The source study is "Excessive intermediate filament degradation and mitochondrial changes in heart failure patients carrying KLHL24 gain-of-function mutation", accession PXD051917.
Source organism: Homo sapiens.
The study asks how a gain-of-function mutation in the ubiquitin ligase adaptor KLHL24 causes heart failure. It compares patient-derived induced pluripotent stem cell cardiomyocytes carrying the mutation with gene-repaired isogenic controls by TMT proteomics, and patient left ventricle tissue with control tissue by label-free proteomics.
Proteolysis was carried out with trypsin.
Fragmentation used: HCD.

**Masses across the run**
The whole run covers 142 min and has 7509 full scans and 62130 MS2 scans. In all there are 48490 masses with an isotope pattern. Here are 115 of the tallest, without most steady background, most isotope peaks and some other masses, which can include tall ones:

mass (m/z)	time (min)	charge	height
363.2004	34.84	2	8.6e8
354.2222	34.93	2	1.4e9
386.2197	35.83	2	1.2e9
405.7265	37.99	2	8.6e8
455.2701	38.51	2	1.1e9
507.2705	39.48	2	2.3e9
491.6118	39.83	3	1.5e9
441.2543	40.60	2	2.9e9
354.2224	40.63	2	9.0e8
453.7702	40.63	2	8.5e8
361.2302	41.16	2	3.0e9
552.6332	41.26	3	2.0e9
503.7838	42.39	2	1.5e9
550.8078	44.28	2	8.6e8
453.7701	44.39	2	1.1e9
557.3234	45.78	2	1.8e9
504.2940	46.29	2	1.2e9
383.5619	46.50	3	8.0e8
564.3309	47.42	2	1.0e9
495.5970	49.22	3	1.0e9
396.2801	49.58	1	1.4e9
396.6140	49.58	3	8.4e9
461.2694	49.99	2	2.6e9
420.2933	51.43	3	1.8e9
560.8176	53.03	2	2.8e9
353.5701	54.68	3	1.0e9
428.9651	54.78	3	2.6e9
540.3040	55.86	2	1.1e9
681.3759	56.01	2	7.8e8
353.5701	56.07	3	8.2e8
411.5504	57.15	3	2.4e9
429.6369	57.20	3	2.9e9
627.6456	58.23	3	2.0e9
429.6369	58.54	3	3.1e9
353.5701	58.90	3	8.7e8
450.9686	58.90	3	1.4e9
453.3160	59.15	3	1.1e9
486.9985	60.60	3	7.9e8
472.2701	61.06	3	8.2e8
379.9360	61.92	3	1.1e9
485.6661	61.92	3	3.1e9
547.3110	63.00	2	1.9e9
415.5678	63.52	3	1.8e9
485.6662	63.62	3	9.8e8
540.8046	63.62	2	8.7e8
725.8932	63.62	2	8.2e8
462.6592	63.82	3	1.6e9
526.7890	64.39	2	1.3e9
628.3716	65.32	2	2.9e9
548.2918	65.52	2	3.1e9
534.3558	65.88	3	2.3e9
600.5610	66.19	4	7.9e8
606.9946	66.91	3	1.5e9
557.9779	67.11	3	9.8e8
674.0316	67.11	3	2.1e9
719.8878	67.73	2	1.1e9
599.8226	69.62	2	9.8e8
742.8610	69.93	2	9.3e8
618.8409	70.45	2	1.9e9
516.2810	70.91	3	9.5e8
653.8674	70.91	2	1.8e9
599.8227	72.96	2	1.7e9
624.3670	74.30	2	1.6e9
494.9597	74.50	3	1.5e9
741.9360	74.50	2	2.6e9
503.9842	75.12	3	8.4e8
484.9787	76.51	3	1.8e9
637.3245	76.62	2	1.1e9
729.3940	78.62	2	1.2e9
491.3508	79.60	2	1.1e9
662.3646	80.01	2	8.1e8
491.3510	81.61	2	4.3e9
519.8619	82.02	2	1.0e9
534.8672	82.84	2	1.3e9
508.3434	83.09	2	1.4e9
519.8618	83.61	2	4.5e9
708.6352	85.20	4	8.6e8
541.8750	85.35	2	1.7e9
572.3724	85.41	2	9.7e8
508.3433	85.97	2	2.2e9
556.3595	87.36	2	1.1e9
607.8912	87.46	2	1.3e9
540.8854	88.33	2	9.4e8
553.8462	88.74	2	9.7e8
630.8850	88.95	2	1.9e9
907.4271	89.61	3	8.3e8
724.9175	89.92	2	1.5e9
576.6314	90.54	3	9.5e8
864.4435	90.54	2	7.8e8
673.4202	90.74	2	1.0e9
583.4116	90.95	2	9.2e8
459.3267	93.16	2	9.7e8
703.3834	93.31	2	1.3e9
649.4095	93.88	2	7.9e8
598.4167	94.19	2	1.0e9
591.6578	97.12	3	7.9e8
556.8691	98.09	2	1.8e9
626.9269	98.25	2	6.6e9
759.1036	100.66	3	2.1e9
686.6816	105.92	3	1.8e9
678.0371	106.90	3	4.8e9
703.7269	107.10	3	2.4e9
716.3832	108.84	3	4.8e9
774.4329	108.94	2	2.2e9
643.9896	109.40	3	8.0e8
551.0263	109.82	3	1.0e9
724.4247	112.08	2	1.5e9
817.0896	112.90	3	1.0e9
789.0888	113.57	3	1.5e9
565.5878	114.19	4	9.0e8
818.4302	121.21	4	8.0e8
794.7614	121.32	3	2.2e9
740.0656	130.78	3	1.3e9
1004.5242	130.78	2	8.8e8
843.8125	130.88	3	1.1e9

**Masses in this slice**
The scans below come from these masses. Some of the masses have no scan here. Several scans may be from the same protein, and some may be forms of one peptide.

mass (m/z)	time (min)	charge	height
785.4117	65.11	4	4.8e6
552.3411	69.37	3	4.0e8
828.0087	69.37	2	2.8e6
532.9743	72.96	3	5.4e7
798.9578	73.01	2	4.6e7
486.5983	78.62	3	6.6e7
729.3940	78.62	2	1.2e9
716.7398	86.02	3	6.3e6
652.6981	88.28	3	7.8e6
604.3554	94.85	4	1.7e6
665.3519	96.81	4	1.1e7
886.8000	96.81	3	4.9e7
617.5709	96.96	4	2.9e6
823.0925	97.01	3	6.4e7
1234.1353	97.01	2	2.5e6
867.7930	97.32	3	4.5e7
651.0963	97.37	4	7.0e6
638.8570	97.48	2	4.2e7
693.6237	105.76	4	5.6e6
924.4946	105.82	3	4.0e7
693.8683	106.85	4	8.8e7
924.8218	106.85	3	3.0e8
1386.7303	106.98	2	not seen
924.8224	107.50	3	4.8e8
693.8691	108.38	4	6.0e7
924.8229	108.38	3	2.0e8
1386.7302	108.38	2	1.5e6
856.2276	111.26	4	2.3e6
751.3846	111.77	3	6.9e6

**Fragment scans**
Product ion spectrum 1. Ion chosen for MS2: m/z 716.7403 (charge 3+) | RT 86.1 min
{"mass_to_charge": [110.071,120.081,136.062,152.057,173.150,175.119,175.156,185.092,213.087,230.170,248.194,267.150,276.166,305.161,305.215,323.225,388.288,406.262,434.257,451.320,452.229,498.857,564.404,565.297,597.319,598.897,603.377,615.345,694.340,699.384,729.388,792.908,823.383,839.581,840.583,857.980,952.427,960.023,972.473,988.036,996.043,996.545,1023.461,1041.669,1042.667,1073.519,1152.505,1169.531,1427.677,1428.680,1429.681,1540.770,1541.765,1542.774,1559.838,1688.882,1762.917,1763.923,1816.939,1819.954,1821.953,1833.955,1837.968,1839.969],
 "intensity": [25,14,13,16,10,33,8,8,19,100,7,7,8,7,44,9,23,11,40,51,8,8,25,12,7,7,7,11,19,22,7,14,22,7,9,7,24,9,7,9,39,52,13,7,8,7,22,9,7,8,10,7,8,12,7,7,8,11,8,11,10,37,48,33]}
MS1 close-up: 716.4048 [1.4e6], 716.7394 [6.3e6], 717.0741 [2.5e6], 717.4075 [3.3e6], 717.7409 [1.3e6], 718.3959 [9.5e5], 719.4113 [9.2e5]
Peptide: (tmtpro)-EMEEEAEK(tmtpro)LK(tmtpro) - near certain
Assigned peaks: [(451.320, "y1"), (564.404, "y2"), (498.857, "y3²⁺"), (598.897, "y5²⁺"), (857.980, "y9²⁺"), (434.257, "b1"), (565.297, "b2"), (694.340, "b3"), (823.383, "b4"), (952.427, "b5"), (1023.461, "b6"), (1152.505, "b7"), (792.908, "b8²⁺"), (406.262, "a1"), (305.215, "whole tag")]

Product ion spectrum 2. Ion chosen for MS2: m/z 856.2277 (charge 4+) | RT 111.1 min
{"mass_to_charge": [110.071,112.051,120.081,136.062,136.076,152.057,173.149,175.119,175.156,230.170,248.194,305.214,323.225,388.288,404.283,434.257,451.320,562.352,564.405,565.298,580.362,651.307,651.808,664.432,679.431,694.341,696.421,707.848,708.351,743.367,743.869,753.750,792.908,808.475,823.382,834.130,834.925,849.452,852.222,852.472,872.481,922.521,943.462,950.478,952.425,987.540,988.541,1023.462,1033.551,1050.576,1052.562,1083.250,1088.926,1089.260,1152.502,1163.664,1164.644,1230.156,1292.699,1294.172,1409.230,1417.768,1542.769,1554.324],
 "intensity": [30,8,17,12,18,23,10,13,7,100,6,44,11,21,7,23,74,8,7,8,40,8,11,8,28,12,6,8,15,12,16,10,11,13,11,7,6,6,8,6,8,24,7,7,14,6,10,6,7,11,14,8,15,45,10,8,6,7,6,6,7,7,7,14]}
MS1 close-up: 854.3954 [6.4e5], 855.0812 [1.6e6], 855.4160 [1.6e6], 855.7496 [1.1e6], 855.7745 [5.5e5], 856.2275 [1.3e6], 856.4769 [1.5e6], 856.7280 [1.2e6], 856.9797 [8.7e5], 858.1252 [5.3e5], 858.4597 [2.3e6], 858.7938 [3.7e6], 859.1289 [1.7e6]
Against scan 1, this peptide measures about 1273.68 Da heavier. The peaks in common include scan 1's b2, b3, b4, b5, b6, b7, b8²⁺ and y1.
Peptide: (tmtpro)-EMEEEAEK(tmtpro)LK(tmtpro)ELQNEVEK(tmtpro) - near certain
Assigned peaks: [(451.320, "y1"), (580.362, "y2"), (679.431, "y3"), (808.475, "y4"), (922.521, "y5"), (1050.576, "y6"), (1163.664, "y7"), (1292.699, "y8"), (434.257, "b1"), (565.298, "b2"), (694.341, "b3"), (823.382, "b4"), (952.425, "b5"), (1023.462, "b6"), (1152.502, "b7"), (792.908, "b8²⁺"), (849.452, "b9²⁺"), (753.750, "b11³⁺"), (834.130, "b13³⁺"), (562.352, "y2-H2O"), (1033.551, "y6-NH3"), (305.214, "whole tag")]

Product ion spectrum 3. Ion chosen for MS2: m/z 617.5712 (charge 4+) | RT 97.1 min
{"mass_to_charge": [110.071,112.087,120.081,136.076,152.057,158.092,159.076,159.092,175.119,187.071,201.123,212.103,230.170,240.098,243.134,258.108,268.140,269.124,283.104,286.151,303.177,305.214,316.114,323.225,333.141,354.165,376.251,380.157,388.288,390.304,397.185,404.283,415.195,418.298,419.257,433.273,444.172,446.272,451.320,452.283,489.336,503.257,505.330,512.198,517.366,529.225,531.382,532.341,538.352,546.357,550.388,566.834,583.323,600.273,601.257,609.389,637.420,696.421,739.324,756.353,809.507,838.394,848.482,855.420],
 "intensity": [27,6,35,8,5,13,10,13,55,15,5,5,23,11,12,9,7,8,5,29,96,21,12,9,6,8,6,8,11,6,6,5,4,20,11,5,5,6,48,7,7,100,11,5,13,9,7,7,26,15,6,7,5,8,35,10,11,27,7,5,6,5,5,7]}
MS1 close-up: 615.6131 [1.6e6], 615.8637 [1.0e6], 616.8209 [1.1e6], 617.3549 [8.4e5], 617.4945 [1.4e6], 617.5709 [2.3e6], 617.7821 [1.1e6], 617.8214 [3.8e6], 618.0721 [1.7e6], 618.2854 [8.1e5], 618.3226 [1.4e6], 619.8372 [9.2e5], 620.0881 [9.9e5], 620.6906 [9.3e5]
Peptide: LGEDNINVVEGNEQFISASK(tmtpro) - very likely
Assigned peaks: [(451.320, "y1"), (538.352, "y2"), (609.389, "y3"), (696.421, "y4"), (809.507, "y5"), (529.225, "b5"), (756.353, "b7"), (855.420, "b8"), (512.198, "b5-NH3"), (739.324, "b7-NH3"), (838.394, "b8-NH3"), (120.081, "imm F"), (305.214, "whole tag")]

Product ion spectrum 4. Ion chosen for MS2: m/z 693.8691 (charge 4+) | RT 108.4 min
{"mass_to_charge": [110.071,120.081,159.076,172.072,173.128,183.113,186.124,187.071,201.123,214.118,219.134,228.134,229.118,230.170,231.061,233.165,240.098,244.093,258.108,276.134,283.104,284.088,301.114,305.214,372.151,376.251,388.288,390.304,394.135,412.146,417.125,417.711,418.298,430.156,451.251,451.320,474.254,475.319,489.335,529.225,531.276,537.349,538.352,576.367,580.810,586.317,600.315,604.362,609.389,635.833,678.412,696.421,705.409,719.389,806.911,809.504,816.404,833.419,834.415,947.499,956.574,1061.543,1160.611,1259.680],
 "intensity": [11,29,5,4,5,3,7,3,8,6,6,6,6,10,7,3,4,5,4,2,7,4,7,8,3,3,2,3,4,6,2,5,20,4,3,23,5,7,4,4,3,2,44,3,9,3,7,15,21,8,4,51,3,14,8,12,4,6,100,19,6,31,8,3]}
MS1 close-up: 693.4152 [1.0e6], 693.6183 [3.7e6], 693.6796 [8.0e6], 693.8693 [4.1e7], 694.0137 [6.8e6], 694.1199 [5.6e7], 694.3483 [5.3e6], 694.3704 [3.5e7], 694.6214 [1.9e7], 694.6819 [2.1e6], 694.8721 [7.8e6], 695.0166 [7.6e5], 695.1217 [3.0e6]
Compared with scan 3, the neutral mass is about 305.19 Da heavier. The peaks in common include scan 3's y1, y2, y3, y4 and y5. Moved by the same mass: scan 3's b5 to 834.415, b7 to 1061.543, b8 to 1160.611.
Peptide: (tmtpro)-LGEDN(deam)INVVEGNEQFISASK(tmtpro) - near certain
Assigned peaks: [(451.320, "y1"), (538.352, "y2"), (609.389, "y3"), (696.421, "y4"), (809.504, "y5"), (956.574, "y6"), (418.298, "b1"), (475.319, "b2"), (604.362, "b3"), (719.389, "b4"), (834.415, "b5"), (947.499, "b6"), (1061.543, "b7"), (1160.611, "b8"), (1259.680, "b9"), (678.412, "y4-H2O"), (816.404, "b5-H2O"), (390.304, "a1"), (576.367, "a3"), (159.076, "int SA"), (172.072, "int GN"), (173.128, "int IS-CO"), (183.113, "int IS-H2O"), (186.124, "int NV-CO"), (187.071, "int GE"), (201.123, "int IS"), (214.118, "int NV"), (228.134, "int IN"), (229.118, "int N(deam)I"), (231.061, "int DN(deam)"), (240.098, "int EQ-H2O"), (244.093, "int NE"), (258.108, "int EQ"), (276.134, "int QF"), (283.104, "int EGN-H2O"), (301.114, "int EGN"), (372.151, "int NEQ"), (417.125, "int GEDN(deam)"), (430.156, "int EGNE"), (120.081, "imm F"), (305.214, "whole tag")]

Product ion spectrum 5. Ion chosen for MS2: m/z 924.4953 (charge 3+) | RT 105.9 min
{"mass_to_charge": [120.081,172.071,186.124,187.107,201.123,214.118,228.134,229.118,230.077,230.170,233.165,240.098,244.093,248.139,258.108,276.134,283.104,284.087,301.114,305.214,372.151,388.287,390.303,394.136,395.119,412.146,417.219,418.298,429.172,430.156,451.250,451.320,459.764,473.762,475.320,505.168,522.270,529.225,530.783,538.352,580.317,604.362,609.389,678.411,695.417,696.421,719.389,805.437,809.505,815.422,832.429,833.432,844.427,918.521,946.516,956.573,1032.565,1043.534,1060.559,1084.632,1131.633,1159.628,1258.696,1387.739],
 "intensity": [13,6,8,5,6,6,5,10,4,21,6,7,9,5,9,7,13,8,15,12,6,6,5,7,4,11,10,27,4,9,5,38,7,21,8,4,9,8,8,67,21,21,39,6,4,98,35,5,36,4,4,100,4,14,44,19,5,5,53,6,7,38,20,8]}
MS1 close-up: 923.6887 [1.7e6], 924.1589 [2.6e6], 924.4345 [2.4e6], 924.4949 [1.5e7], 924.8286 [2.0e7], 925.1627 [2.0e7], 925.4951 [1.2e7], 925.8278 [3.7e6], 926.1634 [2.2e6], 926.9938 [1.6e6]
Compared with scan 3, the neutral mass is about 304.21 Da heavier. The peaks in common include scan 3's y1, y2, y3, y4 and y5. Moved by the same mass: scan 3's b5 to 833.432, b7 to 1060.559, b8 to 1159.628.
Peptide: (tmtpro)-LGEDNINVVEGNEQFISASK(tmtpro) - near certain
Assigned peaks: [(451.320, "y1"), (538.352, "y2"), (609.389, "y3"), (696.421, "y4"), (809.505, "y5"), (956.573, "y6"), (1084.632, "y7"), (418.298, "b1"), (475.320, "b2"), (604.362, "b3"), (719.389, "b4"), (833.432, "b5"), (946.516, "b6"), (1060.559, "b7"), (1159.628, "b8"), (1258.696, "b9"), (1387.739, "b10"), (678.411, "y4-H2O"), (815.422, "b5-H2O"), (1043.534, "b7-NH3"), (390.303, "a1"), (805.437, "a5"), (918.521, "a6"), (1032.565, "a7"), (1131.633, "a8"), (172.071, "int GN"), (186.124, "int NV-CO"), (201.123, "int IS"), (214.118, "int NV"), (228.134, "int NI"), (229.118, "int VE"), (230.077, "int DN"), (240.098, "int EQ-H2O"), (244.093, "int NE"), (248.139, "int QF-CO"), (258.108, "int EQ"), (276.134, "int QF"), (283.104, "int EGN-H2O"), (301.114, "int EGN"), (372.151, "int NEQ"), (429.172, "int GNEQ"), (430.156, "int EGNE"), (120.081, "imm F"), (305.214, "whole tag")]

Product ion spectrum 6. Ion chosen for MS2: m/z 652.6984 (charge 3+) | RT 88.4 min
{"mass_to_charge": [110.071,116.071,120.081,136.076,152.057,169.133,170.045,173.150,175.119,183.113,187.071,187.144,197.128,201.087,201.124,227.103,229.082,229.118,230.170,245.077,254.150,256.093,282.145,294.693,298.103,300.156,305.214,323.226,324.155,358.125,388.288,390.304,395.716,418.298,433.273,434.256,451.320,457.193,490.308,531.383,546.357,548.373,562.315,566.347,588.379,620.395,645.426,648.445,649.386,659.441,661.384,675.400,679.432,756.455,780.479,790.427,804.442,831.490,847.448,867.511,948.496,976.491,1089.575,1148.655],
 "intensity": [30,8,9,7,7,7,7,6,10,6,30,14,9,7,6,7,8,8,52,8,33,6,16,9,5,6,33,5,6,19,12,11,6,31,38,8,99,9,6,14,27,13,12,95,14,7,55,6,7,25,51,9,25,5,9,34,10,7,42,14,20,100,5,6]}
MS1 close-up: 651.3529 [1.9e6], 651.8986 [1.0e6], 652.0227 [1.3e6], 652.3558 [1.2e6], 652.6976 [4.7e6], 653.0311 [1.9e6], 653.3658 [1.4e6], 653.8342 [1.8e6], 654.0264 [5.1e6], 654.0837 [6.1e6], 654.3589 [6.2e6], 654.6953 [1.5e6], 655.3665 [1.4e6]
Peptide: (tmtpro)-QLDEGEISTIDK(tmtpro) - near certain
Assigned peaks: [(451.320, "y1"), (566.347, "y2"), (679.432, "y3"), (780.479, "y4"), (867.511, "y5"), (434.256, "y5²⁺"), (433.273, "b1"), (546.357, "b2"), (661.384, "b3"), (790.427, "b4"), (847.448, "b5"), (976.491, "b6"), (1089.575, "b7"), (1148.655, "y8-H2O"), (948.496, "a6"), (183.113, "int IS-H2O"), (187.071, "int EG"), (201.124, "int IS"), (229.118, "int LD"), (245.077, "int DE"), (282.145, "int GEI-H2O"), (300.156, "int GEI"), (305.214, "whole tag")]

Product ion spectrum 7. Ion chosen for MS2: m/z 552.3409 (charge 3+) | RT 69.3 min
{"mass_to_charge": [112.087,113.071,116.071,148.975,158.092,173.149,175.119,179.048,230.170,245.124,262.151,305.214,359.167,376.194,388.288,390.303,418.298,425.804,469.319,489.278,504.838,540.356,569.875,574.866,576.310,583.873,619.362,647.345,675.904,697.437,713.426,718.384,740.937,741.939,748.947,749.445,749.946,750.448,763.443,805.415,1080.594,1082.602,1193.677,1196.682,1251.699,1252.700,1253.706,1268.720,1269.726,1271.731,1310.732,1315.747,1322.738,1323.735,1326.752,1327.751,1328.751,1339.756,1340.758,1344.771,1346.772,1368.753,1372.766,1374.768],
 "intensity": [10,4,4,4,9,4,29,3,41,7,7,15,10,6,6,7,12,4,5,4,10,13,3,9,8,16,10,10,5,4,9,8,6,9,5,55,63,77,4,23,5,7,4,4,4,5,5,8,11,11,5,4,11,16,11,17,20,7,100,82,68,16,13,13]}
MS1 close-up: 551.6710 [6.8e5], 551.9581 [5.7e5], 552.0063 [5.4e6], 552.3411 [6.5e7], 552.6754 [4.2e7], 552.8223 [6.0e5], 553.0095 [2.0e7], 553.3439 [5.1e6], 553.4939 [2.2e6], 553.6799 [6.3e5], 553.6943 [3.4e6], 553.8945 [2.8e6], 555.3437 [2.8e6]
Peptide: (tmtpro)-LK(tmtpro)SAASLNSR - near certain
Assigned peaks: [(175.119, "y1"), (262.151, "y2"), (376.194, "y3"), (489.278, "y4"), (576.310, "y5"), (647.345, "y6"), (718.384, "y7"), (805.415, "y8"), (619.362, "y9²⁺"), (418.298, "b1"), (425.804, "b2²⁺"), (469.319, "b3²⁺"), (504.838, "b4²⁺"), (540.356, "b5²⁺"), (583.873, "b6²⁺"), (697.437, "b8²⁺"), (158.092, "y1-NH3"), (245.124, "y2-NH3"), (359.167, "y3-NH3"), (574.866, "b6-H2O²⁺"), (390.303, "a1"), (112.087, "imm R-NH3"), (305.214, "whole tag")]

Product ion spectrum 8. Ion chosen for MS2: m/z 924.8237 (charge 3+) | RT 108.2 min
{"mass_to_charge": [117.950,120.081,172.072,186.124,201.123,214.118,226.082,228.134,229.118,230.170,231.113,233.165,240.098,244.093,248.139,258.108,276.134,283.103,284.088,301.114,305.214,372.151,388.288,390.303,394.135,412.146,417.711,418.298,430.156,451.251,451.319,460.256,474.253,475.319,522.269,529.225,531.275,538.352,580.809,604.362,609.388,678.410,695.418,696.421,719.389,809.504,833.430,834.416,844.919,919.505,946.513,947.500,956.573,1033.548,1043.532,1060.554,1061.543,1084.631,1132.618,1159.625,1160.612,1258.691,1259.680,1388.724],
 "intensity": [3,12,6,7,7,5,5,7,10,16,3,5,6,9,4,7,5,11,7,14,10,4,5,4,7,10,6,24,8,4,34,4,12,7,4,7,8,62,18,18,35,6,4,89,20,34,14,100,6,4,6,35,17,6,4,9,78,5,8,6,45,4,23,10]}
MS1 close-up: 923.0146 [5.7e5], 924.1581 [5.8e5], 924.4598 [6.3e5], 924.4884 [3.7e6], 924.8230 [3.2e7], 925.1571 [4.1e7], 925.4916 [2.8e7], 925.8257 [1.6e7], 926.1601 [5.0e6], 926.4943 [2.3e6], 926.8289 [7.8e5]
The same neutral mass as scan 4, at another charge and at about the same time. Recurring here: scan 4's b8, b9, y1, y2, y3, y4, y5 and y6.
Peptide: (tmtpro)-LGEDN(deam)INVVEGNEQFISASK(tmtpro) - near certain
Assigned peaks: [(451.319, "y1"), (538.352, "y2"), (609.388, "y3"), (696.421, "y4"), (809.504, "y5"), (956.573, "y6"), (1084.631, "y7"), (418.298, "b1"), (475.319, "b2"), (604.362, "b3"), (719.389, "b4"), (834.416, "b5"), (947.500, "b6"), (1061.543, "b7"), (1160.612, "b8"), (1259.680, "b9"), (1388.724, "b10"), (678.410, "y4-H2O"), (1043.532, "b7-H2O"), (390.303, "a1"), (919.505, "a6"), (1033.548, "a7"), (1132.618, "a8"), (172.072, "int GN"), (186.124, "int NV-CO"), (201.123, "int IS"), (214.118, "int NV"), (226.082, "int NE-H2O"), (228.134, "int IN"), (229.118, "int N(deam)I"), (240.098, "int EQ-H2O"), (244.093, "int NE"), (248.139, "int QF-CO"), (258.108, "int EQ"), (276.134, "int QF"), (283.103, "int EGN-H2O"), (301.114, "int EGN"), (372.151, "int NEQ"), (430.156, "int EGNE"), (120.081, "imm F"), (305.214, "whole tag")]

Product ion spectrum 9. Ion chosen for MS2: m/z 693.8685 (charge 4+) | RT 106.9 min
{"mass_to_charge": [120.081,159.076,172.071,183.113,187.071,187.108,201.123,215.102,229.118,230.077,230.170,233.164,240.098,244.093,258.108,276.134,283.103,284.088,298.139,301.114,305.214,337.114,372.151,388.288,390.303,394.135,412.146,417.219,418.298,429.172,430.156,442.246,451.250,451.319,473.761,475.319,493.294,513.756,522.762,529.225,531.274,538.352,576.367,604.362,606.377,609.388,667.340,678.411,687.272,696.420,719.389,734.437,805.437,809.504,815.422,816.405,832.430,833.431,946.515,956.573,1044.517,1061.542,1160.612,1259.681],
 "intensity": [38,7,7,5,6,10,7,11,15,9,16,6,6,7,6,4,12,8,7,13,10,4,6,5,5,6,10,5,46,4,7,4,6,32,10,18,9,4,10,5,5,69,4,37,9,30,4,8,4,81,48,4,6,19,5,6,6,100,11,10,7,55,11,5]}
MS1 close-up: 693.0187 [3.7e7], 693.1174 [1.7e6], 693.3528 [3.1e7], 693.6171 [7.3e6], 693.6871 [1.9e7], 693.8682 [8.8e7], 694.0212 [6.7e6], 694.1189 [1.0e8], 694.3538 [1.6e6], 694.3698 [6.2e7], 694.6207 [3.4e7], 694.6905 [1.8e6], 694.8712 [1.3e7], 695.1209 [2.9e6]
Same precursor as scan 4, but 2 min earlier. A modification may sit on another residue here, which would move the fragments between the two sites. Shared peaks include scan 4's b8, b9, y1, y2, y3, y4, y5 and y6.
Peptide: (tmtpro)-LGEDNIN(deam)VVEGNEQFISASK(tmtpro) - near certain
Assigned peaks: [(451.319, "y1"), (538.352, "y2"), (609.388, "y3"), (696.420, "y4"), (809.504, "y5"), (956.573, "y6"), (418.298, "b1"), (475.319, "b2"), (604.362, "b3"), (719.389, "b4"), (833.431, "b5"), (946.515, "b6"), (1061.542, "b7"), (1160.612, "b8"), (1259.681, "b9"), (678.411, "y4-H2O"), (815.422, "b5-H2O"), (816.405, "b5-NH3"), (1044.517, "b7-NH3"), (390.303, "a1"), (576.367, "a3"), (805.437, "a5"), (159.076, "int SA"), (172.071, "int GN"), (183.113, "int IS-H2O"), (187.071, "int GE"), (187.108, "int N(deam)V-CO"), (201.123, "int IS"), (215.102, "int N(deam)V"), (229.118, "int IN(deam)"), (230.077, "int DN"), (240.098, "int EQ-H2O"), (244.093, "int NE"), (258.108, "int EQ"), (276.134, "int QF"), (283.103, "int EGN-H2O"), (301.114, "int EGN"), (372.151, "int NEQ"), (429.172, "int GNEQ"), (430.156, "int EGNE"), (120.081, "imm F"), (305.214, "whole tag")]

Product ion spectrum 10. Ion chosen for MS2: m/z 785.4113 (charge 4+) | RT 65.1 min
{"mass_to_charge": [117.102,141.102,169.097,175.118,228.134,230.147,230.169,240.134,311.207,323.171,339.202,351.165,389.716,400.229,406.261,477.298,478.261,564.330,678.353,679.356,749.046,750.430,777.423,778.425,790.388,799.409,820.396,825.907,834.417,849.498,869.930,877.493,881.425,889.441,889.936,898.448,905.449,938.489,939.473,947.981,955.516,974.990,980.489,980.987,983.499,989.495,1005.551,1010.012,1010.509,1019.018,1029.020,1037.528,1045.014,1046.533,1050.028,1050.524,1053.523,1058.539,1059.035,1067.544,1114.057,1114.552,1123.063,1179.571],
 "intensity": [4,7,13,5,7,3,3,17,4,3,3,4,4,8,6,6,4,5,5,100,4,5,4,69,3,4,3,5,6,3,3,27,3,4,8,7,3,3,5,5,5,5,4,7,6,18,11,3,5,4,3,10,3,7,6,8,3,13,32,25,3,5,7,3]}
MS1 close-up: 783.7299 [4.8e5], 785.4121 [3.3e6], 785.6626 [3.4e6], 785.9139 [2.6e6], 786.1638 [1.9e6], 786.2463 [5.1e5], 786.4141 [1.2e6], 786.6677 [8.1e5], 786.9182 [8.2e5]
Peptide: (tmtpro)-TASDVVQPAAVQAQGQVNDENRRPQR - near certain
Assigned peaks: [(175.118, "y1"), (400.229, "y3"), (955.516, "y7"), (478.261, "y7²⁺"), (834.417, "y14²⁺"), (898.448, "y15²⁺"), (947.981, "y16²⁺"), (983.499, "y17²⁺"), (1019.018, "y18²⁺"), (1067.544, "y19²⁺"), (406.261, "b1"), (477.298, "b2"), (564.330, "b3"), (679.356, "b4"), (778.425, "b5"), (877.493, "b6"), (1005.551, "b7"), (938.489, "y7-NH3"), (1053.523, "y8-NH3"), (790.388, "y13-NH3²⁺"), (825.907, "y14-NH3²⁺"), (889.441, "y15-H2O²⁺"), (889.936, "y15-NH3²⁺"), (939.473, "y16-NH3²⁺"), (974.990, "y17-NH3²⁺"), (1010.012, "y18-H2O²⁺"), (1010.509, "y18-NH3²⁺"), (1058.539, "y19-H2O²⁺"), (1059.035, "y19-NH3²⁺"), (1123.063, "y20-NH3²⁺"), (750.430, "a5"), (849.498, "a6"), (141.102, "int PA-CO"), (169.097, "int PA"), (228.134, "int VQ"), (240.134, "int PAA"), (339.202, "int PAAV")]

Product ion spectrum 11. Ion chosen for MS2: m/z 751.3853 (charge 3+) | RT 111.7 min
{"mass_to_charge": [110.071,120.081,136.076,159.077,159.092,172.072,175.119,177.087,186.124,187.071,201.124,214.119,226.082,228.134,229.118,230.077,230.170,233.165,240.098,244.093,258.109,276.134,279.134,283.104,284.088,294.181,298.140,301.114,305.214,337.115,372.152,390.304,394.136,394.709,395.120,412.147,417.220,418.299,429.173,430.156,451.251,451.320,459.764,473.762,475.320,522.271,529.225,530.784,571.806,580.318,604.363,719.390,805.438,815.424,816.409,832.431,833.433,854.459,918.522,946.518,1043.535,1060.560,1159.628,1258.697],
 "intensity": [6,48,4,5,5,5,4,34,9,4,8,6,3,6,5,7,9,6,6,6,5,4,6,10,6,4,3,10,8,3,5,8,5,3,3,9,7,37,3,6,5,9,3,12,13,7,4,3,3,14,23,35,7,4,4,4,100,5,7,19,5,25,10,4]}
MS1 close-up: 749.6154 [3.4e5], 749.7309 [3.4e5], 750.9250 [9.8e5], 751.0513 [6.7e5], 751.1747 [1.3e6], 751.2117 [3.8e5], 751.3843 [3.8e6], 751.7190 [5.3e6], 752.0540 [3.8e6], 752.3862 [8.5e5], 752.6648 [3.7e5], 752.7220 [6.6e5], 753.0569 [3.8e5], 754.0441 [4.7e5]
Relative to scan 5, the neutral mass is about 519.33 Da lighter. Shared peaks include that scan's b2, b3, b4, b5, b6, b7, b8 and b9. Shifted by that mass: that scan's y4 to 177.087 (y2 here).
Peptide: (tmtpro)-LGEDNINVVEGNEQFISA - near certain
Assigned peaks: [(177.087, "y2"), (418.299, "b1"), (475.320, "b2"), (604.363, "b3"), (719.390, "b4"), (833.433, "b5"), (946.518, "b6"), (1060.560, "b7"), (1159.628, "b8"), (1258.697, "b9"), (159.077, "y2-H2O"), (815.424, "b5-H2O"), (816.409, "b5-NH3"), (1043.535, "b7-NH3"), (390.304, "a1"), (805.438, "a5"), (918.522, "a6"), (172.072, "int GN"), (186.124, "int NV-CO"), (187.071, "int GE"), (201.124, "int IS"), (214.119, "int NV"), (226.082, "int NE-H2O"), (228.134, "int NI"), (229.118, "int VE"), (230.077, "int DN"), (240.098, "int EQ-H2O"), (244.093, "int NE"), (258.109, "int EQ"), (276.134, "int QF"), (283.104, "int EGN-H2O"), (301.114, "int EGN"), (372.152, "int NEQ"), (429.173, "int GNEQ"), (430.156, "int EGNE"), (120.081, "imm F"), (305.214, "whole tag")]

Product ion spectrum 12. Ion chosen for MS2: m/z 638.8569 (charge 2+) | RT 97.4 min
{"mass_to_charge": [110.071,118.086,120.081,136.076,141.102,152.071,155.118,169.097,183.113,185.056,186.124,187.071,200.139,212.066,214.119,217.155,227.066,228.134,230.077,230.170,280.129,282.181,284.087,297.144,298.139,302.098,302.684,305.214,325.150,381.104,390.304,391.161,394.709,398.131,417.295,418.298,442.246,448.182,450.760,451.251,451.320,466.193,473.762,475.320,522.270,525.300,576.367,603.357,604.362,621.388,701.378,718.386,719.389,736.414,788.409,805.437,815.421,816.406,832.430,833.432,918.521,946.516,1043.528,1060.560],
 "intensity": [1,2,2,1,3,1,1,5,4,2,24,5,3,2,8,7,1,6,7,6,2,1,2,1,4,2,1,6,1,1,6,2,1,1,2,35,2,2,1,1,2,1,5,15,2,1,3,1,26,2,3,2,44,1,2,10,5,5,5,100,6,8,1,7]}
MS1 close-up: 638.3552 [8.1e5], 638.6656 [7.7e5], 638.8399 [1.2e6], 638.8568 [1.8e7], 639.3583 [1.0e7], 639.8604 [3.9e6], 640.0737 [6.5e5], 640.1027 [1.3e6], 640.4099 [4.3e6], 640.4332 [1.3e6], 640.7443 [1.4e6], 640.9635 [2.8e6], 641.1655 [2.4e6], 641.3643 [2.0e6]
Relative to scan 11, the neutral mass is about 975.43 Da lighter. Shared peaks include that scan's b1, b2, b3, b4, b5, b6 and b7.
Peptide: (tmtpro)-LGEDNINVV - near certain
Assigned peaks: [(118.086, "y1"), (217.155, "y2"), (418.298, "b1"), (475.320, "b2"), (604.362, "b3"), (719.389, "b4"), (833.432, "b5"), (946.516, "b6"), (1060.560, "b7"), (701.378, "b4-H2O"), (815.421, "b5-H2O"), (816.406, "b5-NH3"), (1043.528, "b7-NH3"), (390.304, "a1"), (576.367, "a3"), (805.437, "a5"), (918.521, "a6"), (186.124, "int NV-CO"), (187.071, "int GE"), (200.139, "int NI-CO"), (214.119, "int NV"), (228.134, "int NI"), (230.077, "int DN"), (284.087, "int GED-H2O"), (302.098, "int GED"), (305.214, "whole tag")]

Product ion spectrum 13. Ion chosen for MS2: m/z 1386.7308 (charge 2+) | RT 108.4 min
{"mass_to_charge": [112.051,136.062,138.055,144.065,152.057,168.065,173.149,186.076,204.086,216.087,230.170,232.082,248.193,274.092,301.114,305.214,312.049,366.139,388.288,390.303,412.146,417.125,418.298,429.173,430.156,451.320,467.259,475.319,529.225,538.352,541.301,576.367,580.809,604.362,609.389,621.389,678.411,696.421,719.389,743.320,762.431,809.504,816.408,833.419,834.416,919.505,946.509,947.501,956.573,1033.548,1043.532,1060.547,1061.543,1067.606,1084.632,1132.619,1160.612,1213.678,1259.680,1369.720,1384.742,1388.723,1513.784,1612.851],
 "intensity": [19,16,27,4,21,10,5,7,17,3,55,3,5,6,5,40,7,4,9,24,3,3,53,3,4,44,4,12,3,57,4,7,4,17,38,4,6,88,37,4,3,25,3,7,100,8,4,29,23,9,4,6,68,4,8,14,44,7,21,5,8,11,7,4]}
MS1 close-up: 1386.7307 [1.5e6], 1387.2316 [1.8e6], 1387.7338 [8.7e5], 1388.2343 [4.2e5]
Same neutral mass as scan 4, in a different charge state and at about the same time. The peaks in common include that scan's b8, b9, y1, y2, y3, y4, y5 and y6.
Peptide: (tmtpro)-LGEDN(deam)INVVEGNEQFISASK(tmtpro) - near certain
Assigned peaks: [(451.320, "y1"), (538.352, "y2"), (609.389, "y3"), (696.421, "y4"), (809.504, "y5"), (956.573, "y6"), (1084.632, "y7"), (1213.678, "y8"), (1384.742, "y10"), (1513.784, "y11"), (1612.851, "y12"), (418.298, "b1"), (475.319, "b2"), (604.362, "b3"), (719.389, "b4"), (834.416, "b5"), (947.501, "b6"), (1061.543, "b7"), (1160.612, "b8"), (1259.680, "b9"), (1388.723, "b10"), (678.411, "y4-H2O"), (1067.606, "y7-NH3"), (816.408, "b5-H2O"), (1043.532, "b7-H2O"), (390.303, "a1"), (576.367, "a3"), (919.505, "a6"), (1033.548, "a7"), (1132.619, "a8"), (301.114, "int EGN"), (417.125, "int GEDN(deam)"), (429.173, "int GNEQ"), (430.156, "int EGNE"), (305.214, "whole tag")]

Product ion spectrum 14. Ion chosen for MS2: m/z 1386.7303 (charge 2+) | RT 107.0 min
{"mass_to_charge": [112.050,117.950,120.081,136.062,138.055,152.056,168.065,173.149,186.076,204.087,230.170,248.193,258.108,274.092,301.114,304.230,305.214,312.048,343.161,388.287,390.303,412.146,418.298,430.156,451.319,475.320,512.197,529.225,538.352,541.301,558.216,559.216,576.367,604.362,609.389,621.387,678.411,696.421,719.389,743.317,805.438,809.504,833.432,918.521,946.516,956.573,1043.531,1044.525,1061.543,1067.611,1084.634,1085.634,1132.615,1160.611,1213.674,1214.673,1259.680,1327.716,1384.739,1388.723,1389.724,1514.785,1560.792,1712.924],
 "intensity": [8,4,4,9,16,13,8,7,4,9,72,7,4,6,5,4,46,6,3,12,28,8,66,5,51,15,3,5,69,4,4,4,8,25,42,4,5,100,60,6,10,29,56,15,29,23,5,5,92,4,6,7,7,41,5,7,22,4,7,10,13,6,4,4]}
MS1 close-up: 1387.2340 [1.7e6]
The same precursor as scan 13. A modification may sit on another residue here, which would move the fragments between the two sites. The peaks in common include that scan's y2, y3, y4, y5, y6, y7, y8 and y10.
Peptide: (tmtpro)-LGEDNIN(deam)VVEGNEQFISASK(tmtpro) - near certain
Assigned peaks: [(451.319, "y1"), (538.352, "y2"), (609.389, "y3"), (696.421, "y4"), (809.504, "y5"), (956.573, "y6"), (1084.634, "y7"), (1213.674, "y8"), (1327.716, "y9"), (1384.739, "y10"), (418.298, "b1"), (475.320, "b2"), (604.362, "b3"), (719.389, "b4"), (833.432, "b5"), (946.516, "b6"), (1061.543, "b7"), (1160.611, "b8"), (1259.680, "b9"), (1388.723, "b10"), (678.411, "y4-H2O"), (1067.611, "y7-NH3"), (1043.531, "b7-H2O"), (1044.525, "b7-NH3"), (390.303, "a1"), (576.367, "a3"), (805.438, "a5"), (918.521, "a6"), (1132.615, "a8"), (258.108, "int EQ"), (301.114, "int EGN"), (343.161, "int DNI"), (430.156, "int EGNE"), (120.081, "imm F"), (305.214, "whole tag"), (1085.634, "y7 isotope"), (1214.673, "y8 isotope"), (1389.724, "b10 isotope")]

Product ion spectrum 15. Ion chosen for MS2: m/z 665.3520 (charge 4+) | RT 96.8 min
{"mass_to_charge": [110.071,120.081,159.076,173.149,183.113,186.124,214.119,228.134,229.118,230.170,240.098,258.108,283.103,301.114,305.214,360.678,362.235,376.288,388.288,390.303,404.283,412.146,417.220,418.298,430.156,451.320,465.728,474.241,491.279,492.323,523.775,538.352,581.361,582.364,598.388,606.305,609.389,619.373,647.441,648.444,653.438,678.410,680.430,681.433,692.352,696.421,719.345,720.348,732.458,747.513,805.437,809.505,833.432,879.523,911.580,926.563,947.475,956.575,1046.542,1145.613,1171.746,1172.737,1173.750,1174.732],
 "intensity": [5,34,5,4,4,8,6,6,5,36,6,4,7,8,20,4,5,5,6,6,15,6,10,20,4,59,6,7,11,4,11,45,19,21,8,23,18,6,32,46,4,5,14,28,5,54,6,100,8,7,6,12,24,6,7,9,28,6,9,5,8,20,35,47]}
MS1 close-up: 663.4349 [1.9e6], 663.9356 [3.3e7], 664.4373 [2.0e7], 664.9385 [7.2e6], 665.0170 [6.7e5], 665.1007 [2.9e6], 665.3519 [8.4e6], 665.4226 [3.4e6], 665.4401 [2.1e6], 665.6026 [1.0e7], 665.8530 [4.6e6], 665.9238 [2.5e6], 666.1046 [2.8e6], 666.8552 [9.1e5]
Compared with scan 5, this peptide measures about 113.09 Da lighter. Recurring here: that scan's y1, y2, y3, y4, y5 and y6. Shifted by that mass: that scan's b2 to 362.235 (b1 here), b3 to 491.279 (b2 here), b4 to 606.305 (b3 here), b5 to 720.348 (b4 here), b6 to 833.432 (b5 here).
Peptide: (tmtpro)-GEDNINVVEGNEQFISASK(tmtpro) - near certain
Assigned peaks: [(451.320, "y1"), (538.352, "y2"), (609.389, "y3"), (696.421, "y4"), (809.505, "y5"), (956.575, "y6"), (362.235, "b1"), (491.279, "b2"), (606.305, "b3"), (720.348, "b4"), (833.432, "b5"), (947.475, "b6"), (1046.542, "b7"), (1145.613, "b8"), (678.410, "y4-H2O"), (692.352, "a4"), (805.437, "a5"), (159.076, "int SA"), (186.124, "int NV-CO"), (214.119, "int NV"), (228.134, "int NI"), (229.118, "int VE"), (240.098, "int EQ-H2O"), (258.108, "int EQ"), (283.103, "int EGN-H2O"), (301.114, "int EGN"), (430.156, "int EGNE"), (120.081, "imm F"), (305.214, "whole tag")]

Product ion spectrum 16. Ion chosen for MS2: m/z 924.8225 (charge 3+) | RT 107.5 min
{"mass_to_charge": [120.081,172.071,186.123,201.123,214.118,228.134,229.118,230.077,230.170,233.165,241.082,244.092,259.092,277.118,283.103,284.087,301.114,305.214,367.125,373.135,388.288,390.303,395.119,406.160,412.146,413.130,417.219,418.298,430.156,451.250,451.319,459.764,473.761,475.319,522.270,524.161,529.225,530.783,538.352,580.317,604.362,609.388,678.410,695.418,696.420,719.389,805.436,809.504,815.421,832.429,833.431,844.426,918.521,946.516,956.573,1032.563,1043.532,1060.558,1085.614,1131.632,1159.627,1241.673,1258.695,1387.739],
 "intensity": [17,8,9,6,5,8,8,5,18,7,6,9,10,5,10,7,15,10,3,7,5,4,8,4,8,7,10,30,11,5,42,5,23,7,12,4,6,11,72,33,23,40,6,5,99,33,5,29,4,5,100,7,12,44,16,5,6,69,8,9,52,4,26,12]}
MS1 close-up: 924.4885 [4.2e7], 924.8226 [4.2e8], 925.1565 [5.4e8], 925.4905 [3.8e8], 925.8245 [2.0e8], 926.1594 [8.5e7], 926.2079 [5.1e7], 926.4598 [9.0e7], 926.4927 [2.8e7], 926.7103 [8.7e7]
Same neutral mass as scan 14, in a different charge state and at about the same time. A modification may sit on another residue here, which would move the fragments between the two sites. Shared peaks include scan 14's b5, b6, y1, y2, y3, y4, y5 and y6.
Peptide: (tmtpro)-LGEDNINVVEGNEQ(deam)FISASK(tmtpro) - likely; else (tmtpro)-LGEDNINVVEGN(deam)EQFISASK(tmtpro) - long shot
Localization is not certain.
Assigned peaks (top candidate): [(451.319, "y1"), (538.352, "y2"), (609.388, "y3"), (696.420, "y4"), (809.504, "y5"), (956.573, "y6"), (1085.614, "y7"), (418.298, "b1"), (475.319, "b2"), (604.362, "b3"), (719.389, "b4"), (833.431, "b5"), (946.516, "b6"), (1060.558, "b7"), (1159.627, "b8"), (1258.695, "b9"), (1387.739, "b10"), (678.410, "y4-H2O"), (815.421, "b5-H2O"), (1043.532, "b7-NH3"), (1241.673, "b9-NH3"), (390.303, "a1"), (805.436, "a5"), (918.521, "a6"), (1032.563, "a7"), (1131.632, "a8"), (172.071, "int GN"), (186.123, "int NV-CO"), (201.123, "int IS"), (214.118, "int NV"), (228.134, "int NI"), (229.118, "int VE"), (230.077, "int DN"), (241.082, "int EQ(deam)-H2O"), (244.092, "int NE"), (259.092, "int EQ(deam)"), (277.118, "int Q(deam)F"), (283.103, "int EGN-H2O"), (301.114, "int EGN"), (373.135, "int NEQ(deam)"), (406.160, "int EQ(deam)F"), (430.156, "int EGNE"), (120.081, "imm F"), (305.214, "whole tag")]

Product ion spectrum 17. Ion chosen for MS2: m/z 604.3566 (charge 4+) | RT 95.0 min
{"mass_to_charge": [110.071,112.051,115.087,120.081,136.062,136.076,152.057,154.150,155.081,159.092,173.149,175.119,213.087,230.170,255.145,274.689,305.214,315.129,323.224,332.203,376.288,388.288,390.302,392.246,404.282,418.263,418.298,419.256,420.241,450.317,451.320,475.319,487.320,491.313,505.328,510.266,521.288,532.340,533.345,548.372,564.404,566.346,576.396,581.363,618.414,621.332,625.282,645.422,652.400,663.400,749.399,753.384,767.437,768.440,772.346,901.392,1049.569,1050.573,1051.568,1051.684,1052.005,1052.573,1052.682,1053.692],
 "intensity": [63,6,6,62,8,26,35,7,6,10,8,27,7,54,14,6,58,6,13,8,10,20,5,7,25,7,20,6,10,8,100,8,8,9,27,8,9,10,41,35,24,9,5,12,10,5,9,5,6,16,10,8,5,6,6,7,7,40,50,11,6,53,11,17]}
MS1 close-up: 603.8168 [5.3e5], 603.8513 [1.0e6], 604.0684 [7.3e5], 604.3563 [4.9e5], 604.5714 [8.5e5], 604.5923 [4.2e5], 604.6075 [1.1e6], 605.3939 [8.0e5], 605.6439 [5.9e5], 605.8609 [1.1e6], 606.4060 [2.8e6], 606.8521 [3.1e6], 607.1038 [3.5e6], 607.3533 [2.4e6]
Peptide: (tmtpro)-VTILC(cam)DK(tmtpro)FSGHPK(tmtpro) - very likely
Assigned peaks: [(451.320, "y1"), (548.372, "y2"), (274.689, "y2²⁺"), (404.282, "b1"), (505.328, "b2"), (618.414, "b3"), (487.320, "b2-H2O"), (376.288, "a1"), (110.071, "imm H"), (120.081, "imm F"), (305.214, "whole tag")]

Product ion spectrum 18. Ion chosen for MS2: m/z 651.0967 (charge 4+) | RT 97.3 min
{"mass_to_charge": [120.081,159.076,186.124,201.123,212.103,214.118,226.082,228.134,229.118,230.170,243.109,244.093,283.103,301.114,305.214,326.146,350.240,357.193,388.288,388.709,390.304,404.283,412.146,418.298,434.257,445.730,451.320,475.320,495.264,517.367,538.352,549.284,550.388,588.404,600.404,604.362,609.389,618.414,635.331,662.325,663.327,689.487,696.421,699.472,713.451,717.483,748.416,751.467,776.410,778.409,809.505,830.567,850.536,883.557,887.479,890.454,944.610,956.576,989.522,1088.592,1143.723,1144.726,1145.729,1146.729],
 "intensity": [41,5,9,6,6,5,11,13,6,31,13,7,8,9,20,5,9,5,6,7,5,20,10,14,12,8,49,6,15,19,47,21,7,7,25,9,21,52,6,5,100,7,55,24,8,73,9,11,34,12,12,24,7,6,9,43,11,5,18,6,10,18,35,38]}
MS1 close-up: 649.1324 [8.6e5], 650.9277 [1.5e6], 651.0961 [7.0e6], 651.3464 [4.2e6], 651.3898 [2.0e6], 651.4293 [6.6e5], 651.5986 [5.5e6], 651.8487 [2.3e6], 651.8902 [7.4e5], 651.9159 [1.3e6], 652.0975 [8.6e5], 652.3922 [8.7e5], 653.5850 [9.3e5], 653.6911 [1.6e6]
Relative to scan 15, the neutral mass is about 57.02 Da lighter. The peaks in common include scan 15's y1, y2, y3, y4, y5 and y6. Shifted by that mass: that scan's b2 to 434.257 (b1 here), b3 to 549.284 (b2 here), b4 to 663.327 (b3 here), b5 to 776.410 (b4 here), b6 to 890.454 (b5 here).
Peptide: (tmtpro)-EDNINVVEGNEQFISASK(tmtpro) - near certain
Assigned peaks: [(451.320, "y1"), (538.352, "y2"), (609.389, "y3"), (696.421, "y4"), (809.505, "y5"), (956.576, "y6"), (434.257, "b1"), (549.284, "b2"), (663.327, "b3"), (776.410, "b4"), (890.454, "b5"), (989.522, "b6"), (1088.592, "b7"), (635.331, "a3"), (748.416, "a4"), (159.076, "int SA"), (186.124, "int NV-CO"), (201.123, "int IS"), (214.118, "int NV"), (226.082, "int NE-H2O"), (228.134, "int NI"), (229.118, "int VE"), (244.093, "int NE"), (283.103, "int EGN-H2O"), (301.114, "int EGN"), (120.081, "imm F"), (305.214, "whole tag")]

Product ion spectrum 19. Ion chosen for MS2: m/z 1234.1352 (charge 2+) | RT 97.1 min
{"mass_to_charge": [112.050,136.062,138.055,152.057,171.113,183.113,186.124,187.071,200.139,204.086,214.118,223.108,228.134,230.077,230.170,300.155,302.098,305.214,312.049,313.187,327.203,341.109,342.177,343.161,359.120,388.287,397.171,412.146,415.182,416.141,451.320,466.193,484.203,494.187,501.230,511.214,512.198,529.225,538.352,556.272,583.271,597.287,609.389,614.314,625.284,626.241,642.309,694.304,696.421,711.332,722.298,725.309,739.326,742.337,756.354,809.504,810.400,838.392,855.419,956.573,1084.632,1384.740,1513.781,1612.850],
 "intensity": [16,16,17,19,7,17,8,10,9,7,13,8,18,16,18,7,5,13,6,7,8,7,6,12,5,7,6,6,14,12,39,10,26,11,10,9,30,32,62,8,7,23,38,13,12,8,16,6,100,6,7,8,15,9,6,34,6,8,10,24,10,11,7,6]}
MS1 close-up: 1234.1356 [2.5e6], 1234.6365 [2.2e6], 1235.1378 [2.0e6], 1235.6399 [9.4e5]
Same neutral mass as scan 3, in a different charge state and at about the same time. Recurring here: that scan's b5, b7, b8, y1, y2, y3, y4 and y5.
Peptide: LGEDNINVVEGNEQFISASK(tmtpro) - near certain
Assigned peaks: [(451.320, "y1"), (538.352, "y2"), (609.389, "y3"), (696.421, "y4"), (809.504, "y5"), (956.573, "y6"), (1084.632, "y7"), (1384.740, "y10"), (1513.781, "y11"), (1612.850, "y12"), (171.113, "b2"), (300.155, "b3"), (415.182, "b4"), (529.225, "b5"), (642.309, "b6"), (756.354, "b7"), (855.419, "b8"), (397.171, "b4-H2O"), (511.214, "b5-H2O"), (512.198, "b5-NH3"), (625.284, "b6-NH3"), (739.326, "b7-NH3"), (838.392, "b8-NH3"), (501.230, "a5"), (614.314, "a6"), (186.124, "int NV-CO"), (187.071, "int GE"), (200.139, "int NI-CO"), (214.118, "int NV"), (228.134, "int NI"), (230.077, "int DN"), (302.098, "int GED"), (313.187, "int NVV"), (327.203, "int INV"), (341.109, "int EDN-H2O"), (342.177, "int NIN"), (343.161, "int DNI"), (359.120, "int EDN"), (416.141, "int GEDN"), (305.214, "whole tag")]

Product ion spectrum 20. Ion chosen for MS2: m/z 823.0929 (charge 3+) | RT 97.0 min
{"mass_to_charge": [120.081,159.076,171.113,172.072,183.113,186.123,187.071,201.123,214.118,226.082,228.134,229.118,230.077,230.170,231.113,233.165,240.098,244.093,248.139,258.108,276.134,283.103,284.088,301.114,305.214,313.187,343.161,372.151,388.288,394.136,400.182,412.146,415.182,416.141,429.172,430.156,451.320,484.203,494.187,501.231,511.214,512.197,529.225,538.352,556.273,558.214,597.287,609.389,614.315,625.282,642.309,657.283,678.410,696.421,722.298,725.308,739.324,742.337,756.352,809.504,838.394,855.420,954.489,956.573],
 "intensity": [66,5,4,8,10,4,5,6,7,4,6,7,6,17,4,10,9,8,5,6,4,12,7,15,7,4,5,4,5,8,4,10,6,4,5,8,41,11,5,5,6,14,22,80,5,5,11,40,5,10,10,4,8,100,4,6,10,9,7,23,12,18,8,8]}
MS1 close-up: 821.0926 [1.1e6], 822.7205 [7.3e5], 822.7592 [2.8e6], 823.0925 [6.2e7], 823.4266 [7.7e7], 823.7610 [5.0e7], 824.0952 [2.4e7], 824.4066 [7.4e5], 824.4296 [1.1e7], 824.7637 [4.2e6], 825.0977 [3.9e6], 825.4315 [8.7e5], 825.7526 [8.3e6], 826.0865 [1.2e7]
The same neutral mass as scan 19, at another charge and at about the same time. Shared peaks include that scan's b7, b8, y1, y2, y3, y4, y5 and y6.
Peptide: LGEDNINVVEGNEQFISASK(tmtpro) - near certain
Assigned peaks: [(451.320, "y1"), (538.352, "y2"), (609.389, "y3"), (696.421, "y4"), (809.504, "y5"), (956.573, "y6"), (171.113, "b2"), (415.182, "b4"), (529.225, "b5"), (642.309, "b6"), (756.352, "b7"), (855.420, "b8"), (954.489, "b9"), (678.410, "y4-H2O"), (511.214, "b5-H2O"), (512.197, "b5-NH3"), (625.282, "b6-NH3"), (739.324, "b7-NH3"), (838.394, "b8-NH3"), (501.231, "a5"), (614.315, "a6"), (159.076, "int SA"), (172.072, "int GN"), (183.113, "int IS-H2O"), (186.123, "int NV-CO"), (187.071, "int GE"), (201.123, "int IS"), (214.118, "int NV"), (226.082, "int NE-H2O"), (228.134, "int NI"), (229.118, "int VE"), (230.077, "int DN"), (240.098, "int EQ-H2O"), (244.093, "int NE"), (248.139, "int QF-CO"), (258.108, "int EQ"), (276.134, "int QF"), (283.103, "int EGN-H2O"), (301.114, "int EGN"), (313.187, "int NVV"), (343.161, "int DNI"), (372.151, "int NEQ"), (400.182, "int VEGN"), (416.141, "int GEDN"), (429.172, "int GNEQ"), (430.156, "int EGNE"), (120.081, "imm F"), (305.214, "whole tag")]

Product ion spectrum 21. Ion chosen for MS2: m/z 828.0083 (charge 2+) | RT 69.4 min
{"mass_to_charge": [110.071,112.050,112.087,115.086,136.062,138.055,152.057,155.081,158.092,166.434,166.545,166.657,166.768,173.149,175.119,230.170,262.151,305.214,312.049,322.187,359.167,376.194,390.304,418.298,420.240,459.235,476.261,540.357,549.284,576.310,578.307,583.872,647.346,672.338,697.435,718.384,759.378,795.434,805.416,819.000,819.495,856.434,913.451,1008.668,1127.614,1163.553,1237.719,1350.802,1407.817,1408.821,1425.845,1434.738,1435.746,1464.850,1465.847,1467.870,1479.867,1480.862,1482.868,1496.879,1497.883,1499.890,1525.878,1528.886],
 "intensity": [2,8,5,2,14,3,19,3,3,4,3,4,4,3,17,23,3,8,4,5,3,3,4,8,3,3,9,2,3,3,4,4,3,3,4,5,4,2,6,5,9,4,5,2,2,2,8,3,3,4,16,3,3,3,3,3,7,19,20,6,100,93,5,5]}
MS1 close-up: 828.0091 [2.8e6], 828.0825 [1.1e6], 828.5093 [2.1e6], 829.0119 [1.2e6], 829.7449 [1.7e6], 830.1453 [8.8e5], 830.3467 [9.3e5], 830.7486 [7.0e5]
Same neutral mass as scan 7, at another charge and at about the same time. Recurring here: that scan's b8²⁺, y1, y2, y3, y5, y6, y7 and y8.
Peptide: (tmtpro)-LK(tmtpro)SAASLNSR - near certain
Assigned peaks: [(175.119, "y1"), (262.151, "y2"), (376.194, "y3"), (576.310, "y5"), (647.346, "y6"), (718.384, "y7"), (805.416, "y8"), (1237.719, "y9"), (418.298, "b1"), (1008.668, "b4"), (540.357, "b5²⁺"), (583.872, "b6²⁺"), (697.435, "b8²⁺"), (158.092, "y1-NH3"), (359.167, "y3-NH3"), (390.304, "a1"), (819.000, "precursor-H2O²⁺"), (819.495, "precursor-NH3²⁺"), (112.087, "imm R-NH3"), (305.214, "whole tag")]

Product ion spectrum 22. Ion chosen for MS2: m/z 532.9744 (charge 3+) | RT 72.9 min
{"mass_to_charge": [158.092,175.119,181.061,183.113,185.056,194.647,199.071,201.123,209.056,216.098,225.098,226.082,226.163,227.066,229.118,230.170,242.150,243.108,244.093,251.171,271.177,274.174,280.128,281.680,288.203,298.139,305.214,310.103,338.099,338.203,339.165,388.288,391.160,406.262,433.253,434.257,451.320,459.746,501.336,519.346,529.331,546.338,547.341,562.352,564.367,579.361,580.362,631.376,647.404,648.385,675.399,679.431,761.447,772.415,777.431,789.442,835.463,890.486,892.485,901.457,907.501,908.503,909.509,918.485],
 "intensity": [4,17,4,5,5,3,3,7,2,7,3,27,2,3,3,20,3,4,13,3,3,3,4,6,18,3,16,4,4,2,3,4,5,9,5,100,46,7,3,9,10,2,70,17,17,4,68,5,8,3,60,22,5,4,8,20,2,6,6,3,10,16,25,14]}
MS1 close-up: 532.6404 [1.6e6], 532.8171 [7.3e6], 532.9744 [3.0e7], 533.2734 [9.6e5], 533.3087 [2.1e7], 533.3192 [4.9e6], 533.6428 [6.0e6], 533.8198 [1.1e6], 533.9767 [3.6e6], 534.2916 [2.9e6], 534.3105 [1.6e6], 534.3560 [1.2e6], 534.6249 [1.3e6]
Compared with scan 2, this peptide measures about 1824.98 Da lighter. Recurring here: that scan's b1, y1, y2 and y3.
Peptide: (tmtpro)-ELQNEVEK(tmtpro) - near certain
Assigned peaks: [(451.320, "y1"), (226.163, "y1²⁺"), (580.362, "y2"), (679.431, "y3"), (434.257, "b1"), (547.341, "b2"), (675.399, "b3"), (789.442, "b4"), (918.485, "b5"), (562.352, "y2-H2O"), (281.680, "y2-H2O²⁺"), (529.331, "b2-H2O"), (772.415, "b4-NH3"), (901.457, "b5-NH3"), (406.262, "a1"), (519.346, "a2"), (647.404, "a3"), (761.447, "a4"), (890.486, "a5"), (201.123, "int EV-CO"), (216.098, "int NE-CO"), (226.082, "int NE-H2O"), (229.118, "int EV"), (242.150, "int LQ"), (243.108, "int QN"), (244.093, "int NE"), (305.214, "whole tag")]

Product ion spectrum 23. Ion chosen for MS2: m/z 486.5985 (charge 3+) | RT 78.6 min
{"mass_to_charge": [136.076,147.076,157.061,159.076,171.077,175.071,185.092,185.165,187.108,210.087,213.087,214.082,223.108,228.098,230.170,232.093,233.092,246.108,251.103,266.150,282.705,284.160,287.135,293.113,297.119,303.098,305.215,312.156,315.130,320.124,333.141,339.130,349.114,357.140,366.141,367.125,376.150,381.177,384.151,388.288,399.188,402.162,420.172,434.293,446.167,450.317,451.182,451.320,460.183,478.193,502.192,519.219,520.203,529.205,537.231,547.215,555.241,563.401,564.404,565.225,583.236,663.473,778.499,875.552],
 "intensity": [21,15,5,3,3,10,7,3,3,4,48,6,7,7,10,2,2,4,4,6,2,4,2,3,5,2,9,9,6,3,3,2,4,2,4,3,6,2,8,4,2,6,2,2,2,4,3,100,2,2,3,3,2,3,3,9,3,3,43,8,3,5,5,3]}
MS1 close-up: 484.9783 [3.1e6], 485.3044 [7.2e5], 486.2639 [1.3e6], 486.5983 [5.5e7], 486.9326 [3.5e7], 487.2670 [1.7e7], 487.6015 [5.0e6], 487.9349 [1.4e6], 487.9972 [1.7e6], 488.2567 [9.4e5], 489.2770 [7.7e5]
Peptide: SSGTSYPDVLK(tmtpro) - near certain
Assigned peaks: [(451.320, "y1"), (564.404, "y2"), (282.705, "y2²⁺"), (663.473, "y3"), (778.499, "y4"), (875.552, "y5"), (175.071, "b2"), (232.093, "b3"), (333.141, "b4"), (420.172, "b5"), (583.236, "b6"), (434.293, "y1-NH3"), (157.061, "b2-H2O"), (214.082, "b3-H2O"), (315.130, "b4-H2O"), (402.162, "b5-H2O"), (565.225, "b6-H2O"), (147.076, "a2"), (555.241, "a6"), (159.076, "int GT"), (185.092, "int PD-CO"), (213.087, "int PD"), (223.108, "int SY-CO"), (228.098, "int SGT-H2O"), (233.092, "int SY-H2O"), (246.108, "int SGT"), (251.103, "int SY"), (312.156, "int PDV"), (376.150, "int YPD"), (136.076, "imm Y"), (305.215, "whole tag")]

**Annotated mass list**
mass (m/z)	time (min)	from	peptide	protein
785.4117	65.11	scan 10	(tmtpro)-TASDVVQPAAVQAQGQVNDENRRPQR	LSM14B
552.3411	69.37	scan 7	(tmtpro)-LK(tmtpro)SAASLNSR	PRSS1 of Bos taurus, a contaminant
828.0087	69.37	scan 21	(tmtpro)-LK(tmtpro)SAASLNSR	PRSS1 of Bos taurus, a contaminant
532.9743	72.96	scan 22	(tmtpro)-ELQNEVEK(tmtpro)	PABPN1 (or a close relative)
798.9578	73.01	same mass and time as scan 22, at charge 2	(tmtpro)-ELQNEVEK(tmtpro)	PABPN1 (or a close relative)
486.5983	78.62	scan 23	SSGTSYPDVLK(tmtpro)	PRSS1 of Bos taurus, a contaminant
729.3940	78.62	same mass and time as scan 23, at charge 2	SSGTSYPDVLK(tmtpro)	PRSS1 of Bos taurus, a contaminant
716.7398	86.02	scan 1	(tmtpro)-EMEEEAEK(tmtpro)LK(tmtpro)	PABPN1 (or a close relative)
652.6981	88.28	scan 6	(tmtpro)-QLDEGEISTIDK(tmtpro)	P4HA1
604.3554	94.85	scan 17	(tmtpro)-VTILC(cam)DK(tmtpro)FSGHPK(tmtpro)	PABPN1 (or a close relative)
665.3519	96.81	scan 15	(tmtpro)-GEDNINVVEGNEQFISASK(tmtpro)	PRSS1 of Bos taurus, a contaminant
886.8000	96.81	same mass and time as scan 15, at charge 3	(tmtpro)-GEDNINVVEGNEQFISASK(tmtpro)	PRSS1 of Bos taurus, a contaminant
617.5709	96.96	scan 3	LGEDNINVVEGNEQFISASK(tmtpro)	PRSS1 of Bos taurus, a contaminant
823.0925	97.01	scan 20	LGEDNINVVEGNEQFISASK(tmtpro)	PRSS1 of Bos taurus, a contaminant
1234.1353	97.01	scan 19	LGEDNINVVEGNEQFISASK(tmtpro)	PRSS1 of Bos taurus, a contaminant
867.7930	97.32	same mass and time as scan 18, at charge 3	(tmtpro)-EDNINVVEGNEQFISASK(tmtpro)	PRSS1 of Bos taurus, a contaminant
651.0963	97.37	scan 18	(tmtpro)-EDNINVVEGNEQFISASK(tmtpro)	PRSS1 of Bos taurus, a contaminant
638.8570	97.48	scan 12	(tmtpro)-LGEDNINVV	PRSS1 of Bos taurus, a contaminant
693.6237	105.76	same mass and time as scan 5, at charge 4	(tmtpro)-LGEDNINVVEGNEQFISASK(tmtpro)	PRSS1 of Bos taurus, a contaminant
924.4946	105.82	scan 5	(tmtpro)-LGEDNINVVEGNEQFISASK(tmtpro)	PRSS1 of Bos taurus, a contaminant
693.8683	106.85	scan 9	(tmtpro)-LGEDNIN(deam)VVEGNEQFISASK(tmtpro)	PRSS1 of Bos taurus, a contaminant
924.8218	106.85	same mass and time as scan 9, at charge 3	(tmtpro)-LGEDNIN(deam)VVEGNEQFISASK(tmtpro)	PRSS1 of Bos taurus, a contaminant
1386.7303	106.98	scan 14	(tmtpro)-LGEDNIN(deam)VVEGNEQFISASK(tmtpro)	PRSS1 of Bos taurus, a contaminant
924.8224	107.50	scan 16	(tmtpro)-LGEDNINVVEGNEQ(deam)FISASK(tmtpro) (site uncertain)	PRSS1 of Bos taurus, a contaminant
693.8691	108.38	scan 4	(tmtpro)-LGEDN(deam)INVVEGNEQFISASK(tmtpro)	PRSS1 of Bos taurus, a contaminant
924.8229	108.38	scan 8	(tmtpro)-LGEDN(deam)INVVEGNEQFISASK(tmtpro)	PRSS1 of Bos taurus, a contaminant
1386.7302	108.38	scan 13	(tmtpro)-LGEDN(deam)INVVEGNEQFISASK(tmtpro)	PRSS1 of Bos taurus, a contaminant
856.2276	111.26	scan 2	(tmtpro)-EMEEEAEK(tmtpro)LK(tmtpro)ELQNEVEK(tmtpro)	PABPN1 (or a close relative)
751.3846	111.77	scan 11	(tmtpro)-LGEDNINVVEGNEQFISA	PRSS1 of Bos taurus, a contaminant

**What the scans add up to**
- Scans 1, 2, 17 and 22: 4 peptides of Polyadenylate-binding protein 2 (PABPN1, Q86U42). These scans cover residues 128-145 and 201-213 of its 306 residues. Each could also come from a close relative.
- Scans 3, 4, 5, 7, 8, 9, 11, 12, 13, 14, 15, 16, 18, 19, 20, 21 and 23: 7 peptides of Serine protease 1 (PRSS1, P00760, Bos taurus), a common contaminant. These scans cover residues 73-92, 113-122 and 149-159 of its 246 residues.